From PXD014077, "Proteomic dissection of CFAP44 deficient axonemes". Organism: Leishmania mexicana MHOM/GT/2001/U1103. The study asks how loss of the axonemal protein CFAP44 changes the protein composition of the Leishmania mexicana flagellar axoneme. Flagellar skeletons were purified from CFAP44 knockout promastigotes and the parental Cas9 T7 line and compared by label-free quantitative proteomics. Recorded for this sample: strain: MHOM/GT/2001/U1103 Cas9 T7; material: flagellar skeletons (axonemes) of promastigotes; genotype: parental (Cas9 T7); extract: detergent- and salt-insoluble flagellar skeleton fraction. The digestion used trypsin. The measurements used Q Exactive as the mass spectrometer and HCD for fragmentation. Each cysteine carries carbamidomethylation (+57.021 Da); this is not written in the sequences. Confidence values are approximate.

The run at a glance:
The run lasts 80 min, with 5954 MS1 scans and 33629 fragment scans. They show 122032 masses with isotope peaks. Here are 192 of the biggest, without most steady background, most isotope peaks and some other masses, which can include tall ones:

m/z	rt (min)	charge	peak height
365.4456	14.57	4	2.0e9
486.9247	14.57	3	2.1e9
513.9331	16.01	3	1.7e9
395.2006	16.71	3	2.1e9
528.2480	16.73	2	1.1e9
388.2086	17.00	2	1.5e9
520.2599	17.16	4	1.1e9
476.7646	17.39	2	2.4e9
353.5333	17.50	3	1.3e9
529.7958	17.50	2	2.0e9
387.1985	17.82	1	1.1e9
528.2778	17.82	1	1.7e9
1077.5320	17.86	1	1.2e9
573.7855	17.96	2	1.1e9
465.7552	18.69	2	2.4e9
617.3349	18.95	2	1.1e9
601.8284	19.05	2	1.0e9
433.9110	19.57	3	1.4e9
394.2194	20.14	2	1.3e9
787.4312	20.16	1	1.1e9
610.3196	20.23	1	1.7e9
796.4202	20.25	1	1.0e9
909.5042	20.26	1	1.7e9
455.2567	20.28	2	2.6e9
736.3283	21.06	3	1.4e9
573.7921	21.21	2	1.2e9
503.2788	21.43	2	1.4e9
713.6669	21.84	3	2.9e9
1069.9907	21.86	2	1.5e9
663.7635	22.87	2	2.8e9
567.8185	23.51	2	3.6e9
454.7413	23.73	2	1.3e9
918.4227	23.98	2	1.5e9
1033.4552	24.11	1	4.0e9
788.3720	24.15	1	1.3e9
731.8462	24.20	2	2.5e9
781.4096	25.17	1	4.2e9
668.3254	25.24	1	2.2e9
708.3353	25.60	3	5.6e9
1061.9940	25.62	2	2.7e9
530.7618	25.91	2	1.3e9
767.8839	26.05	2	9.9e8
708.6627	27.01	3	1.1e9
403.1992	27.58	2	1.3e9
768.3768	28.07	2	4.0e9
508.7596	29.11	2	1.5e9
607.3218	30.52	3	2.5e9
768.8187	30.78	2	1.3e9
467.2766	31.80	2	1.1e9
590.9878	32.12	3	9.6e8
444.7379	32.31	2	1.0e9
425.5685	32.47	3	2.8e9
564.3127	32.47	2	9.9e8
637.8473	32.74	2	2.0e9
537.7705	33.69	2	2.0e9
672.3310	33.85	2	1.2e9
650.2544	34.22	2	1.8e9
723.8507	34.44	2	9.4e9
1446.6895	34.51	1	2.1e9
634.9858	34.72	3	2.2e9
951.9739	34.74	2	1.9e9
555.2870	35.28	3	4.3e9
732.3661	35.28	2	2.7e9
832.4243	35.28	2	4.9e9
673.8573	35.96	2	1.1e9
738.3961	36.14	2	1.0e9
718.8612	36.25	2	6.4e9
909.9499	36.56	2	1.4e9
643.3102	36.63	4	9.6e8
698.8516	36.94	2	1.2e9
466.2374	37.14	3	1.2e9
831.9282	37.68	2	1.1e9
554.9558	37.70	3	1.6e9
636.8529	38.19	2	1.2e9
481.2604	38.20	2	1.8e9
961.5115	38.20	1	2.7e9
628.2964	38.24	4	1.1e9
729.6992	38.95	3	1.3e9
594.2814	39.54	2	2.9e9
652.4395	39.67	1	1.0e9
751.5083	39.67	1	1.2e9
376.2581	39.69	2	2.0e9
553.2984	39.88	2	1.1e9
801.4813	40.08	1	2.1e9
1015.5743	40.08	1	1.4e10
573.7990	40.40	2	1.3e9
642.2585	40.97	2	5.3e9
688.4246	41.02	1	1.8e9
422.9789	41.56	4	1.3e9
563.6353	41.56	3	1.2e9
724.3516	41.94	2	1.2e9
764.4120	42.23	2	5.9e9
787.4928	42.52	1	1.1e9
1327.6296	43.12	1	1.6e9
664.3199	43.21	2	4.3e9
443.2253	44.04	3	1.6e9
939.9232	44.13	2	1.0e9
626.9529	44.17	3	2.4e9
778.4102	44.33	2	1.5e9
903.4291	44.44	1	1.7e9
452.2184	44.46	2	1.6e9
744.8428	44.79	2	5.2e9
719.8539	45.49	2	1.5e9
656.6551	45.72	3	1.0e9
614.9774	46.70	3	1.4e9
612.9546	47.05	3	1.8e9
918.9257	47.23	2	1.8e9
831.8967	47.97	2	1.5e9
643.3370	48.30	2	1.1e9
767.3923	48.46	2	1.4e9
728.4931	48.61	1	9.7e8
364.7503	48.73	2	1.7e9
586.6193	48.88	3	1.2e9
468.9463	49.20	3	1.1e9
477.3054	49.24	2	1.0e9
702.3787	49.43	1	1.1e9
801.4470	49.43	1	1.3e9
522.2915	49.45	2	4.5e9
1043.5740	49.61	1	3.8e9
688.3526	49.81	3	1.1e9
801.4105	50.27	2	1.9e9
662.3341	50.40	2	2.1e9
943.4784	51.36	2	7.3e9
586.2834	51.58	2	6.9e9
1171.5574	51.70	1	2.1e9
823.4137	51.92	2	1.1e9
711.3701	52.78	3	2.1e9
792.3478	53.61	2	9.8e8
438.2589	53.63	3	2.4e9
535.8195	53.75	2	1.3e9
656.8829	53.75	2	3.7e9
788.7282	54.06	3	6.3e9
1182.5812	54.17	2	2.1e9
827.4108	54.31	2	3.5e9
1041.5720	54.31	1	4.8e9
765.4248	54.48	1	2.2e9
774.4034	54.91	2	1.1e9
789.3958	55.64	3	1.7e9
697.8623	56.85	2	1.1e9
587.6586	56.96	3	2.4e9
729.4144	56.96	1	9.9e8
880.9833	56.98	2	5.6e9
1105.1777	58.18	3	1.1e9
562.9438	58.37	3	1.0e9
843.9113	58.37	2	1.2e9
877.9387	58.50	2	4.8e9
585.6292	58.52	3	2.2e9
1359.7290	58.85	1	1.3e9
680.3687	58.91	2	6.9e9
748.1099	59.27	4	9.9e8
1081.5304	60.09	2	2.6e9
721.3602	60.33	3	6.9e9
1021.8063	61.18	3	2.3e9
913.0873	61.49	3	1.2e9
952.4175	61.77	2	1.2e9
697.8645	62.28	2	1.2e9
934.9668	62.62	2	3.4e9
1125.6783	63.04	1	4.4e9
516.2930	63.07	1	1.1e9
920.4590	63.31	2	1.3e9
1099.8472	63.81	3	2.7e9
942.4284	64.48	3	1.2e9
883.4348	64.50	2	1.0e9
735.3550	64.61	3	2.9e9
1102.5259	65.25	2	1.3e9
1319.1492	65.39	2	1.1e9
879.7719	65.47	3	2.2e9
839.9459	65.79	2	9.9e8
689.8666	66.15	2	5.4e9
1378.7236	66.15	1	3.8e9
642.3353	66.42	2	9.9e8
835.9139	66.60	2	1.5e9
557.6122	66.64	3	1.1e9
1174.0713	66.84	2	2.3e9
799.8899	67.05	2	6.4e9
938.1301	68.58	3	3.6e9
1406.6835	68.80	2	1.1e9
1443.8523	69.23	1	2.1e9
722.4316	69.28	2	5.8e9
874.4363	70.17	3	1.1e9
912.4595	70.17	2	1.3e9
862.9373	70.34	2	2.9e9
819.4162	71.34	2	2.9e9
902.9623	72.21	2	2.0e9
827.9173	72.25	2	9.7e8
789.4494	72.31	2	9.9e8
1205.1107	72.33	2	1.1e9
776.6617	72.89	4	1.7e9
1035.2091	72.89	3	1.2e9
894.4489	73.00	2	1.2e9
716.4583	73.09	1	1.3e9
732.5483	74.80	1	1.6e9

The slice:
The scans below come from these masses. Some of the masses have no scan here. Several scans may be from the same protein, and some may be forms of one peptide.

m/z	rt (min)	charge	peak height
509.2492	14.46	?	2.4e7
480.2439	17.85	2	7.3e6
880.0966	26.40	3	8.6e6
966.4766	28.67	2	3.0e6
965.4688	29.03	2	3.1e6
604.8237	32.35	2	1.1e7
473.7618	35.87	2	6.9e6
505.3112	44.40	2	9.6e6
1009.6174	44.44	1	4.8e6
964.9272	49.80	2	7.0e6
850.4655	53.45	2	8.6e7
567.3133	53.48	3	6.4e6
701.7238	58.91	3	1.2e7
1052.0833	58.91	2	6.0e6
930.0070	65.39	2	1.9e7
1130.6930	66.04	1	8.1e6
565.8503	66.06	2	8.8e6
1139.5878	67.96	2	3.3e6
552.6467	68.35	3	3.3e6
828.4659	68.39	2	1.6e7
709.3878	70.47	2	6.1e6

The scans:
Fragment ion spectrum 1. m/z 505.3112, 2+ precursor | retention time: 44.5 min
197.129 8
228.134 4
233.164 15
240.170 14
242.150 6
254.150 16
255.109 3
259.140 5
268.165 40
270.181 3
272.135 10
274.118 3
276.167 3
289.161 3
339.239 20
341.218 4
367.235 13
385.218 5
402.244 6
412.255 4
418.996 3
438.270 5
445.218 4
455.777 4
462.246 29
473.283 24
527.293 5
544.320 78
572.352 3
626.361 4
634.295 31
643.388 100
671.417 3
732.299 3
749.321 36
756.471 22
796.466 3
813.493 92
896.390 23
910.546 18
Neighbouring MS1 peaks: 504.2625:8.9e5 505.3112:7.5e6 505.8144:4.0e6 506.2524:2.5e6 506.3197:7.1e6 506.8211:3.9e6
Identified fragments:
m/z 289.16: y(2)
m/z 402.24: y(3)
m/z 473.28: y(4)
m/z 544.32: y(5)
m/z 643.39: y(6)
m/z 756.47: y(7)
m/z 813.49: y(8)
m/z 910.55: y(9)
m/z 455.78: y(9)²⁺
m/z 197.13: b(2)
m/z 254.15: b(3)
m/z 367.24: b(4)
m/z 272.14: y(2)-NH3
m/z 385.22: y(3)-NH3
m/z 527.29: y(5)-NH3
m/z 626.36: y(6)-NH3
m/z 796.47: y(8)-NH3
m/z 339.24: a(4)
m/z 228.13: IN internal
m/z 242.15: VAA internal
m/z 268.17: PGI internal
m/z 270.18: GIV internal
m/z 341.22: GIVA internal
m/z 438.27: PGIVA internal
Matches: {"VPGIVAAINR": "almost certain"}
Source protein: CCR4-NOT transcription complex subunit 1 (LMXM_21_0800, E9AV48)

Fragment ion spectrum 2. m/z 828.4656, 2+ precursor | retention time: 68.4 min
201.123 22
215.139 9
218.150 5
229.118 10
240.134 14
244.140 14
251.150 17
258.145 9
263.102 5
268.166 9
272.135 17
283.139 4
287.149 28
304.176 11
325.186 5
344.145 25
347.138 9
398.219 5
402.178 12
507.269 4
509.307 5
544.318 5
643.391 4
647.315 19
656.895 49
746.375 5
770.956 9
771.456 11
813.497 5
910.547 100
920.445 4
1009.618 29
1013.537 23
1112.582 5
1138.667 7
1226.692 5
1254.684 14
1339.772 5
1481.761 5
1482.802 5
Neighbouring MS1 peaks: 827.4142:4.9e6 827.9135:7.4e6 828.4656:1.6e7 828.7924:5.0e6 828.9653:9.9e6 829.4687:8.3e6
Against scan 1, this peptide measures about 646.31 Da heavier. Shared peaks include scan 1's y(5), y(6), y(8) and y(9). Shifted by that mass: scan 1's b(4) to 1013.54 (b(9) here).
Identified fragments:
m/z 544.32: y(5)
m/z 643.39: y(6)
m/z 813.50: y(8)
m/z 910.55: y(9)
m/z 1009.62: y(10)
m/z 656.90: y(12)²⁺
m/z 770.96: y(14)²⁺
m/z 229.12: b(2)
m/z 344.15: b(3)
m/z 647.32: b(5)
m/z 746.38: b(6)
m/z 1013.54: b(9)
m/z 507.27: b(9)²⁺
m/z 1254.68: b(12)
m/z 272.14: y(2)-NH3
m/z 201.12: a(2)
m/z 1226.69: a(12)
m/z 263.10: DF internal
m/z 268.17: PGI internal
m/z 304.18: FR internal
m/z 509.31: PGIVAA internal
m/z 771.46: y(14)²⁺ M+1
Matches: {"DLDFRVPGIVAAINR": "almost certain"}
Source protein: CCR4-NOT transcription complex subunit 1 (LMXM_21_0800, E9AV48)

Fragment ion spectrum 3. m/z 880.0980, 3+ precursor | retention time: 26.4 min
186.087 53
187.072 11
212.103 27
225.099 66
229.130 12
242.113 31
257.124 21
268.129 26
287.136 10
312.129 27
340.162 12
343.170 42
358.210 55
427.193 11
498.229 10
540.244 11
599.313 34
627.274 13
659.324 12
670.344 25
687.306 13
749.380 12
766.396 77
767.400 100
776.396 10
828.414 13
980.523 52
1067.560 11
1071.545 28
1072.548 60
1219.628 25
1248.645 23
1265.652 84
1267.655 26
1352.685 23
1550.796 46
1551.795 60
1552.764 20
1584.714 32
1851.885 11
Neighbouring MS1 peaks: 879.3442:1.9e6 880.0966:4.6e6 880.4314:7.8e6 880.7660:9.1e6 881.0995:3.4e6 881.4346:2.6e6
Identified fragments:
m/z 358.21: y(3)
m/z 599.31: y(6)
m/z 980.52: y(9)
m/z 1067.56: y(10)
m/z 1265.65: y(12)
m/z 1352.69: y(13)
m/z 1550.80: y(15)
m/z 186.09: b(3)
m/z 257.12: b(4)
m/z 1248.65: y(12)-NH3
m/z 767.40: y(15)-NH3²⁺
m/z 340.16: b(5)-H2O
m/z 427.19: b(6)-H2O
m/z 498.23: b(7)-H2O
m/z 627.27: b(8)-H2O
m/z 229.13: a(4)
m/z 187.07: GE internal
m/z 212.10: PN internal
m/z 242.11: GSP internal
m/z 1551.80: y(15) M+1
Matches: {"GGAATSAELGEGSPTSPTSPRQPGSPNK": "highly likely"}
Source protein: CCR4-NOT transcription complex subunit 1 (LMXM_21_0800, E9AV48)
Likely interfering peptide: SHSVEFPAHPPPHYR (2+, m/z 879.43): b(2) 225.10, b(3) 312.13, b(5) 540.24, b(6) 687.31, y(6) 766.40, y(9) 1071.55

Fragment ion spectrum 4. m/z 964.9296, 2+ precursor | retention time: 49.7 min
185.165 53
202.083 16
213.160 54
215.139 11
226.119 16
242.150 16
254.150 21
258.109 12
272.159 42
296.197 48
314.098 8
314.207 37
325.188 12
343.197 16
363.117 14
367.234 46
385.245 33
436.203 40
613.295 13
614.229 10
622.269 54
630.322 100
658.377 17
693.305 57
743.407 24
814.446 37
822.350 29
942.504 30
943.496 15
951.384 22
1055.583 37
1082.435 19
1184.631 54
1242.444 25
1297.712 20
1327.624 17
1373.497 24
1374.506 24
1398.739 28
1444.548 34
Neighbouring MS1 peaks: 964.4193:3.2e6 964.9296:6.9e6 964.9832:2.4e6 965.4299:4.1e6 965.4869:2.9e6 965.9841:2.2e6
Identified fragments:
m/z 436.20: y(4)
m/z 622.27: y(6)
m/z 693.31: y(7)
m/z 822.35: y(8)
m/z 951.38: y(9)
m/z 1082.44: y(10)
m/z 1242.44: y(11)
m/z 1373.50: y(12)
m/z 1444.55: y(13)
m/z 213.16: b(2)
m/z 314.21: b(3)
m/z 385.25: b(4)
m/z 296.20: b(3)-H2O
m/z 367.23: b(4)-H2O
m/z 185.17: a(2)
m/z 242.15: AVA internal
m/z 254.15: VTA-H2O internal
m/z 258.11: EAG internal
m/z 272.16: VTA internal
m/z 343.20: TAVA internal
m/z 363.12: AMC internal
m/z 1374.51: y(12) M+1
Matches: {"LVTAVAMCMEEAGESSDK with an M+1 precursor": "almost certain"}
Source protein: CCR4-NOT transcription complex subunit 1 (LMXM_21_0800, E9AV48)

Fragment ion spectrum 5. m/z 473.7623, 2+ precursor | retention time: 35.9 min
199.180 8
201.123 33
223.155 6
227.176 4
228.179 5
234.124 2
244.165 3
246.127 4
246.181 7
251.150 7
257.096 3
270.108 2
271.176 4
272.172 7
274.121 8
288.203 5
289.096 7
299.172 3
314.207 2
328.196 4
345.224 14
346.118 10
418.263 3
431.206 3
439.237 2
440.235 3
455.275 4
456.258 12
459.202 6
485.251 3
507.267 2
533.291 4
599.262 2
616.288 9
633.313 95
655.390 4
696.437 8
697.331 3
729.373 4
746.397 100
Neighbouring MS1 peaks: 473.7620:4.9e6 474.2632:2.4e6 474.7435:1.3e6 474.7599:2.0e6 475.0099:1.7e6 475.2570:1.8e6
Identified fragments:
m/z 288.20: y(2)
m/z 345.22: y(3)
m/z 633.31: y(5)
m/z 746.40: y(6)
m/z 201.12: b(2)
m/z 314.21: b(3)
m/z 271.18: y(2)-NH3
m/z 328.20: y(3)-NH3
m/z 455.28: y(4)-H2O
m/z 456.26: y(4)-NH3
m/z 616.29: y(5)-NH3
m/z 729.37: y(6)-NH3
m/z 199.18: LL-CO internal
m/z 227.18: LL internal
m/z 246.13: LC-CO internal
m/z 274.12: LC internal
m/z 289.10: CQ internal
m/z 299.17: QGI internal
m/z 346.12: CQG internal
m/z 459.20: LCQG internal
Matches: {"SLLCQGIR": "almost certain"}
Source protein: CCR4-NOT transcription complex subunit 1 (LMXM_21_0800, E9AV48)

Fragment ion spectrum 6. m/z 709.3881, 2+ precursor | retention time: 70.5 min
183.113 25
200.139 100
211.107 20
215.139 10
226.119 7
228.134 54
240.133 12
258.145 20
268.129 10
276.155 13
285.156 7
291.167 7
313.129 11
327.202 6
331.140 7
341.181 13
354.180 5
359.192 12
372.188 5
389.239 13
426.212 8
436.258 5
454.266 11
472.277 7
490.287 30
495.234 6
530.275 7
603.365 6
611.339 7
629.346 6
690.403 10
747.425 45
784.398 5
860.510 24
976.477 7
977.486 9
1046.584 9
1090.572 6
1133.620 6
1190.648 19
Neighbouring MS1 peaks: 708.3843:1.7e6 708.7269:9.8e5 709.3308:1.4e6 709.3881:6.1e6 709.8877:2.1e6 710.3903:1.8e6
Identified fragments:
m/z 276.16: y(2)
m/z 389.24: y(3)
m/z 490.29: y(4)
m/z 603.37: y(5)
m/z 690.40: y(6)
m/z 747.43: y(7)
m/z 860.51: y(8)
m/z 1046.58: y(9)
m/z 1133.62: y(10)
m/z 1190.65: y(11)
m/z 228.13: b(2)
m/z 285.16: b(3)
m/z 372.19: b(4)
m/z 258.15: y(2)-H2O
m/z 472.28: y(4)-H2O
m/z 211.11: b(2)-NH3
m/z 268.13: b(3)-NH3
m/z 354.18: b(4)-H2O
m/z 200.14: a(2)
m/z 215.14: IT internal
m/z 313.13: GSW-H2O internal
m/z 331.14: GSW internal
m/z 359.19: GSIT internal
Matches: {"NLGSWLGSITLEK": "almost certain"}
Source protein: CCR4-NOT transcription complex subunit 1 (LMXM_21_0800, E9AV48)

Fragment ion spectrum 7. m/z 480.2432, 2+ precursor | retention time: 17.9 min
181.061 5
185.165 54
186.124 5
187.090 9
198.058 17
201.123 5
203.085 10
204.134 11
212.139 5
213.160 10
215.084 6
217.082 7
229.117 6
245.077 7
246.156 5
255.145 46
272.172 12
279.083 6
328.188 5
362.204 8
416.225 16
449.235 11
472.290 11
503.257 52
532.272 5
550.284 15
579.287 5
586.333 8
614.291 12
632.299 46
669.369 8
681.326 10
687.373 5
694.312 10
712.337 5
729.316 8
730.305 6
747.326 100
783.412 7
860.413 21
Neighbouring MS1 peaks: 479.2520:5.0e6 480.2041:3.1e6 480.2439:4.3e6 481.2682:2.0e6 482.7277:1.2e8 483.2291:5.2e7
Identified fragments:
m/z 272.17: y(2)
m/z 416.23: y(4)
m/z 503.26: y(5)
m/z 632.30: y(6)
m/z 747.33: y(7)
m/z 860.41: y(8)
m/z 213.16: b(2)
m/z 328.19: b(3)
m/z 255.15: y(2)-NH3
m/z 614.29: y(6)-H2O
m/z 729.32: y(7)-H2O
m/z 730.31: y(7)-NH3
m/z 185.17: a(2)
m/z 201.12: LD-CO internal
m/z 217.08: ES internal
m/z 229.12: LD internal
m/z 245.08: DE internal
Matches: {"VLDESGSPR": "almost certain"}
Source protein: CCR4-NOT transcription complex subunit 1 (LMXM_21_0800, E9AV48)

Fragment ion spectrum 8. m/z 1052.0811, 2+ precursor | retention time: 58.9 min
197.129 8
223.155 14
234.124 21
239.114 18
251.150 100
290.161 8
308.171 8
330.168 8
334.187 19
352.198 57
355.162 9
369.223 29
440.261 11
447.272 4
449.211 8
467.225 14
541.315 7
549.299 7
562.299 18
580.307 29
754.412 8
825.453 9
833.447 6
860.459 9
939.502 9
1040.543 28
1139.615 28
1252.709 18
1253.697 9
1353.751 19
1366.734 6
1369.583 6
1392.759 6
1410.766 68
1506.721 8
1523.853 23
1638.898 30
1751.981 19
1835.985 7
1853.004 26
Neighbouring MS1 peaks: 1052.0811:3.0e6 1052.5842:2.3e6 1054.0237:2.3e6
Identified fragments:
m/z 369.22: y(3)
m/z 440.26: y(4)
m/z 541.32: y(5)
m/z 754.41: y(7)
m/z 825.45: y(8)
m/z 939.50: y(9)
m/z 1040.54: y(10)
m/z 1139.62: y(11)
m/z 1252.71: y(12)
m/z 1353.75: y(13)
m/z 1410.77: y(14)
m/z 1523.85: y(15)
m/z 1638.90: y(16)
m/z 1751.98: y(17)
m/z 1853.00: y(18)
m/z 251.15: b(2)
m/z 352.20: b(3)
m/z 580.31: b(5)
m/z 1392.76: y(14)-H2O
m/z 1835.99: y(18)-NH3
m/z 334.19: b(3)-H2O
m/z 447.27: b(4)-H2O
m/z 562.30: b(5)-H2O
m/z 833.45: b(8)-H2O
m/z 223.16: a(2)
m/z 239.11: HT internal
m/z 330.17: TLD internal
m/z 467.23: HTLD internal
Matches: {"LHTLDIGTLVTNANVTAPPR": "almost certain"}
Source protein: CCR4-NOT transcription complex subunit 1 (LMXM_21_0800, E9AV48)

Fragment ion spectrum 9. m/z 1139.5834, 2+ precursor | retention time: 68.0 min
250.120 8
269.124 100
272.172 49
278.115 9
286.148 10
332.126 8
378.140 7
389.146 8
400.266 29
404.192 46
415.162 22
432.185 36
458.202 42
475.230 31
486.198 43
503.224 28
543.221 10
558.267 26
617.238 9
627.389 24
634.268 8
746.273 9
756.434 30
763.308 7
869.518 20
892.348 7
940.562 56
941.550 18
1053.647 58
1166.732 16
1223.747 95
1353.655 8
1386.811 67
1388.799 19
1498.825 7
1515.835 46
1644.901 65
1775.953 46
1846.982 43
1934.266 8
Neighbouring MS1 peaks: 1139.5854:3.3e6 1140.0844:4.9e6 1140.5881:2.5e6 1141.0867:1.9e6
Identified fragments:
m/z 272.17: y(2)
m/z 400.27: y(3)
m/z 627.39: y(5)
m/z 756.43: y(6)
m/z 869.52: y(7)
m/z 940.56: y(8)
m/z 1053.65: y(9)
m/z 1166.73: y(10)
m/z 1223.75: y(11)
m/z 1386.81: y(12)
m/z 1515.84: y(13)
m/z 1644.90: y(14)
m/z 1775.95: y(15)
m/z 1846.98: y(16)
m/z 269.12: b(3)
m/z 432.19: b(4)
m/z 503.22: b(5)
m/z 634.27: b(6)
m/z 763.31: b(7)
m/z 892.35: b(8)
m/z 1498.83: y(13)-NH3
m/z 415.16: b(4)-NH3
m/z 486.20: b(5)-NH3
m/z 617.24: b(6)-NH3
m/z 746.27: b(7)-NH3
m/z 404.19: a(4)
m/z 475.23: a(5)
m/z 250.12: NY-CO internal
m/z 278.12: NY internal
m/z 332.13: AME internal
Matches: {"PGNYAMEEYGIIALEQVKPR": "almost certain"}
Source protein: CCR4-NOT transcription complex subunit 1 (LMXM_21_0800, E9AV48)

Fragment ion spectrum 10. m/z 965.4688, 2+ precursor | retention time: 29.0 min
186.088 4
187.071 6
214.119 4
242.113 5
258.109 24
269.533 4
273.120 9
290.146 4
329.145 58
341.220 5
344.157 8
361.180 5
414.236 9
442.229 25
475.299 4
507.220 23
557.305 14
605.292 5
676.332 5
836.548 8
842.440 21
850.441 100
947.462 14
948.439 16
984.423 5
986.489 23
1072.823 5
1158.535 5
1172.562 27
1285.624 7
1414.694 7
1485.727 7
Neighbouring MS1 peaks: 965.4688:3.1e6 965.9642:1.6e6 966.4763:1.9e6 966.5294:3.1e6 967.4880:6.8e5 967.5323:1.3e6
Against scan 3, the neutral mass is about 708.35 Da lighter. Recurring here: that scan's b(3). Shifted by that mass: that scan's y(12) to 557.31 (y(5) here), y(15) to 842.44 (y(8) here).
Identified fragments:
m/z 557.31: y(5)
m/z 842.44: y(8)
m/z 986.49: y(10)
m/z 1172.56: y(12)
m/z 1285.62: y(13)
m/z 1414.69: y(14)
m/z 1485.73: y(15)
m/z 186.09: b(3)
m/z 242.11: GSP internal
Matches: {"GGAATSAELGEGSPTSPTSPR": "highly likely"}
Source protein: CCR4-NOT transcription complex subunit 1 (LMXM_21_0800, E9AV48)

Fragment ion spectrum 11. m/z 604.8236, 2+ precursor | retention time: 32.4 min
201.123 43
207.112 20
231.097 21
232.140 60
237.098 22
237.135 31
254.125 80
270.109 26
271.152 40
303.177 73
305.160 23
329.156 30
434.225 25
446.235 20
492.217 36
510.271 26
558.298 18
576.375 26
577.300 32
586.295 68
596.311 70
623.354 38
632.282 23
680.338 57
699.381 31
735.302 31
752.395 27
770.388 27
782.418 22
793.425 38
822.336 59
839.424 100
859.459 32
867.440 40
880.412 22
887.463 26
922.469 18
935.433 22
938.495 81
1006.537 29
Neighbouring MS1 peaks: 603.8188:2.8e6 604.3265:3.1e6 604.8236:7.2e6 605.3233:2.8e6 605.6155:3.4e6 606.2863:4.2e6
Identified fragments:
m/z 303.18: y(2)
m/z 770.39: y(6)
m/z 867.44: y(7)
m/z 434.23: y(7)²⁺
m/z 201.12: a(2)
m/z 596.31: p-NH3²⁺
Matches: {"DLLPPNQQQR": "more likely than not"}
Source protein: CCR4-NOT transcription complex subunit 1 (LMXM_21_0800, E9AV48), if the peptide is right

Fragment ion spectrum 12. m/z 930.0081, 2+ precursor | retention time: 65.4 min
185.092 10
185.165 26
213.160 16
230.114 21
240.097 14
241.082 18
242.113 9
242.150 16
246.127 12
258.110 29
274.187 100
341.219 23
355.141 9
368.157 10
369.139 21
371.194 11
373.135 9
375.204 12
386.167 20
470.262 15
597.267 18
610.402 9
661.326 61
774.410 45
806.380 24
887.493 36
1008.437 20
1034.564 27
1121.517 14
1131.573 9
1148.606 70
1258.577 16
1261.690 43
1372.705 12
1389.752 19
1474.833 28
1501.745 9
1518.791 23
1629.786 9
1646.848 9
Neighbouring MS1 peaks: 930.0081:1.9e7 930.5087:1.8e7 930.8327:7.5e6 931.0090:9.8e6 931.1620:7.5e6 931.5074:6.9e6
Identified fragments:
m/z 274.19: y(2)
m/z 661.33: y(6)
m/z 774.41: y(7)
m/z 887.49: y(8)
m/z 1034.56: y(9)
m/z 1148.61: y(10)
m/z 1261.69: y(11)
m/z 1389.75: y(12)
m/z 1518.79: y(13)
m/z 1646.85: y(14)
m/z 213.16: b(2)
m/z 341.22: b(3)
m/z 470.26: b(4)
m/z 1131.57: y(10)-NH3
m/z 185.17: a(2)
m/z 230.11: QE-CO internal
m/z 240.10: QE-H2O internal
m/z 242.15: IQ internal
m/z 258.11: QE internal
m/z 368.16: QEQ-H2O internal
m/z 371.19: IQE internal
m/z 375.20: INF internal
m/z 386.17: QEQ internal
Matches: {"VIQEQINFLIGNTDVR": "almost certain"}
Source protein: CCR4-NOT transcription complex subunit 1 (LMXM_21_0800, E9AV48)

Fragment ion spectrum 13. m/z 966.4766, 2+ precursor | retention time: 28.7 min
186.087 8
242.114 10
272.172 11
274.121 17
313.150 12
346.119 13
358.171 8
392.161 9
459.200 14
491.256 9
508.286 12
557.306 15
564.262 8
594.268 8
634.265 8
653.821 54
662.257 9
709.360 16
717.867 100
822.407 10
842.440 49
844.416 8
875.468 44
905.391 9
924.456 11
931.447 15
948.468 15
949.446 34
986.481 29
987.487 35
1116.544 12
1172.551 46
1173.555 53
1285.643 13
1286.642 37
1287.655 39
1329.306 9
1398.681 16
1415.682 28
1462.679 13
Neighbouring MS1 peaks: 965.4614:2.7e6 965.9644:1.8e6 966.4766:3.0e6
Identified fragments:
m/z 272.17: y(2)
m/z 557.31: y(5)
m/z 842.44: y(8)
m/z 986.48: y(10)
m/z 1172.55: y(12)
m/z 1285.64: y(13)
m/z 186.09: b(3)
m/z 358.17: b(5)
m/z 242.11: GSP internal
m/z 987.49: y(10) M+1
m/z 1173.56: y(12) M+1
m/z 1286.64: y(13) M+1
m/z 1287.66: y(13) M+2
Matches: {"GGAATSAELGEGSPTSPTSPR with an M+2 precursor": "highly likely"}
Source protein: CCR4-NOT transcription complex subunit 1 (LMXM_21_0800, E9AV48)

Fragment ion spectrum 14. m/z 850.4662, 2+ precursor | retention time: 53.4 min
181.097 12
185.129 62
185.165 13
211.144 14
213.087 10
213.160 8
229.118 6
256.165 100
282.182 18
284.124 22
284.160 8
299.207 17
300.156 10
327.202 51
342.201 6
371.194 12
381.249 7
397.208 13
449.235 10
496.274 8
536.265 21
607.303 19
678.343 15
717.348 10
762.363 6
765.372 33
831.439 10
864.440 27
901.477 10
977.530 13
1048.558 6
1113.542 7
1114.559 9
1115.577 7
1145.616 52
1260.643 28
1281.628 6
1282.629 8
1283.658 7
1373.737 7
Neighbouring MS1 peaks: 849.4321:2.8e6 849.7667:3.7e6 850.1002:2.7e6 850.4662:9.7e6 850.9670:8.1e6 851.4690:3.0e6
Identified fragments:
m/z 449.24: y(4)
m/z 536.27: y(5)
m/z 607.30: y(6)
m/z 678.34: y(7)
m/z 765.37: y(8)
m/z 864.44: y(9)
m/z 977.53: y(10)
m/z 1048.56: y(11)
m/z 1145.62: y(12)
m/z 1260.64: y(13)
m/z 1373.74: y(14)
m/z 185.13: b(2)
m/z 256.17: b(3)
m/z 327.20: b(4)
m/z 299.21: a(4)
m/z 185.17: IV-CO internal
m/z 213.09: DP internal
m/z 213.16: IV internal
m/z 229.12: ID internal
m/z 282.18: PAI internal
m/z 284.12: DPA internal
m/z 300.16: AID internal
m/z 371.19: AAID internal
m/z 381.25: PAIV internal
m/z 397.21: AIDP internal
Matches: {"ALAAIDPAIVSAASSQSK": "almost certain"}
Source protein: CCR4-NOT transcription complex subunit 1 (LMXM_21_0800, E9AV48)

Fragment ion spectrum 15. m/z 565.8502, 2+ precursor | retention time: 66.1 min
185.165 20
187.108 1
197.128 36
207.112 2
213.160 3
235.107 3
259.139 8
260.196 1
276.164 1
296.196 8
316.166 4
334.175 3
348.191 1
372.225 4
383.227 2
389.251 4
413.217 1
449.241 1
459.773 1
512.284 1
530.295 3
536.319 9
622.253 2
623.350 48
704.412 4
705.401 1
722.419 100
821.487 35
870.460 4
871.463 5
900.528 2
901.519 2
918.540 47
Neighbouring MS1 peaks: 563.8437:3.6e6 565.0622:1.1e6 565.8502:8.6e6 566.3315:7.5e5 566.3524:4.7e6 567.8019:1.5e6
Identified fragments:
m/z 276.16: y(2)
m/z 389.25: y(3)
m/z 536.32: y(4)
m/z 623.35: y(5)
m/z 722.42: y(6)
m/z 821.49: y(7)
m/z 918.54: y(8)
m/z 459.77: y(8)²⁺
m/z 213.16: b(2)
m/z 259.14: y(2)-NH3
m/z 372.23: y(3)-NH3
m/z 704.41: y(6)-H2O
m/z 900.53: y(8)-H2O
m/z 901.52: y(8)-NH3
m/z 185.17: a(2)
m/z 187.11: VS internal
m/z 197.13: VP internal
m/z 207.11: SF-CO internal
m/z 235.11: SF internal
m/z 296.20: VPV internal
m/z 316.17: VSF-H2O internal
m/z 334.18: VSF internal
m/z 348.19: SFI internal
m/z 383.23: PVVS internal
m/z 449.24: SFIT internal
m/z 530.30: PVVSF internal
Matches: {"LVPVVSFITR": "almost certain"}
Source protein: CCR4-NOT transcription complex subunit 1 (LMXM_21_0800, E9AV48)

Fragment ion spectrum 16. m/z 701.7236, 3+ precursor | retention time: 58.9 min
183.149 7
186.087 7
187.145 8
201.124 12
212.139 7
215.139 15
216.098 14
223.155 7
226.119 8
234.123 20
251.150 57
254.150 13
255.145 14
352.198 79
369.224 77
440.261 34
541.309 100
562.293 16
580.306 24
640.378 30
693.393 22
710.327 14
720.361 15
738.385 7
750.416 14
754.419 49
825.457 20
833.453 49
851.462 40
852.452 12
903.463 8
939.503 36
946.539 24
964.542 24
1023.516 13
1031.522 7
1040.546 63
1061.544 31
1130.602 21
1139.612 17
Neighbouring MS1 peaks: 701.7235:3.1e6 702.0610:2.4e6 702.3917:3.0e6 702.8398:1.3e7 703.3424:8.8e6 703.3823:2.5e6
The same neutral mass as scan 8, in a different charge state and at about the same time. Recurring here: scan 8's y(3), y(4), y(5), y(7), y(8), y(9), y(10) and y(11).
Identified fragments:
m/z 369.22: y(3)
m/z 440.26: y(4)
m/z 541.31: y(5)
m/z 640.38: y(6)
m/z 754.42: y(7)
m/z 825.46: y(8)
m/z 939.50: y(9)
m/z 1040.55: y(10)
m/z 1139.61: y(11)
m/z 251.15: b(2)
m/z 352.20: b(3)
m/z 580.31: b(5)
m/z 693.39: b(6)
m/z 750.42: b(7)
m/z 851.46: b(8)
m/z 964.54: b(9)
m/z 255.15: y(2)-NH3
m/z 1023.52: y(10)-NH3
m/z 562.29: b(5)-H2O
m/z 833.45: b(8)-H2O
m/z 946.54: b(9)-H2O
m/z 223.16: a(2)
m/z 186.09: NA internal
m/z 187.15: TL-CO internal
m/z 201.12: VT internal
m/z 215.14: TL internal
m/z 216.10: TN internal
Matches: {"LHTLDIGTLVTNANVTAPPR": "almost certain"}
Source protein: CCR4-NOT transcription complex subunit 1 (LMXM_21_0800, E9AV48)

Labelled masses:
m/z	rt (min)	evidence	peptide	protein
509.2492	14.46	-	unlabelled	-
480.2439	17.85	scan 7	VLDESGSPR	CCR4-NOT transcription complex subunit 1 (E9AV48)
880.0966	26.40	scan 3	GGAATSAELGEGSPTSPTSPRQPGSPNK	CCR4-NOT transcription complex subunit 1 (E9AV48)
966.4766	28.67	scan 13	GGAATSAELGEGSPTSPTSPR with an M+2 precursor	CCR4-NOT transcription complex subunit 1 (E9AV48)
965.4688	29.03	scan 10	GGAATSAELGEGSPTSPTSPR	CCR4-NOT transcription complex subunit 1 (E9AV48)
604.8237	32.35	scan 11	DLLPPNQQQR (uncertain)	CCR4-NOT transcription complex subunit 1 (E9AV48), if the peptide is right
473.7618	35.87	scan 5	SLLCQGIR	CCR4-NOT transcription complex subunit 1 (E9AV48)
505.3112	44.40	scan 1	VPGIVAAINR	CCR4-NOT transcription complex subunit 1 (E9AV48)
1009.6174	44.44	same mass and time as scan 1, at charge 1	VPGIVAAINR	CCR4-NOT transcription complex subunit 1 (E9AV48)
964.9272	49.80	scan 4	LVTAVAMCMEEAGESSDK with an M+1 precursor	CCR4-NOT transcription complex subunit 1 (E9AV48)
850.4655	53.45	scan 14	ALAAIDPAIVSAASSQSK	CCR4-NOT transcription complex subunit 1 (E9AV48)
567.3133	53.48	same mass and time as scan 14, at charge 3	ALAAIDPAIVSAASSQSK	CCR4-NOT transcription complex subunit 1 (E9AV48)
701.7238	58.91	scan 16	LHTLDIGTLVTNANVTAPPR	CCR4-NOT transcription complex subunit 1 (E9AV48)
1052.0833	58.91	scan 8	LHTLDIGTLVTNANVTAPPR	CCR4-NOT transcription complex subunit 1 (E9AV48)
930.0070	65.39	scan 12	VIQEQINFLIGNTDVR	CCR4-NOT transcription complex subunit 1 (E9AV48)
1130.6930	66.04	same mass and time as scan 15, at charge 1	LVPVVSFITR	CCR4-NOT transcription complex subunit 1 (E9AV48)
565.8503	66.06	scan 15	LVPVVSFITR	CCR4-NOT transcription complex subunit 1 (E9AV48)
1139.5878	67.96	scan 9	PGNYAMEEYGIIALEQVKPR	CCR4-NOT transcription complex subunit 1 (E9AV48)
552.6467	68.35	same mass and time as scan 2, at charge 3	DLDFRVPGIVAAINR	CCR4-NOT transcription complex subunit 1 (E9AV48)
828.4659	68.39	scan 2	DLDFRVPGIVAAINR	CCR4-NOT transcription complex subunit 1 (E9AV48)
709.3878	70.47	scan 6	NLGSWLGSITLEK	CCR4-NOT transcription complex subunit 1 (E9AV48)

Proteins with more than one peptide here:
- Scans 1, 2, 3, 4, 5, 6, 7, 8, 9, 10, 12, 13, 14, 15 and 16: 13 peptides of CCR4-NOT transcription complex subunit 1 (LMXM_21_0800, E9AV48). These scans cover residues 509-535, 713-732, 748-762, 773-818, 828-863, 948-960, 973-980 and 984-993 of its 2253 residues. Scan 11 may belong here too.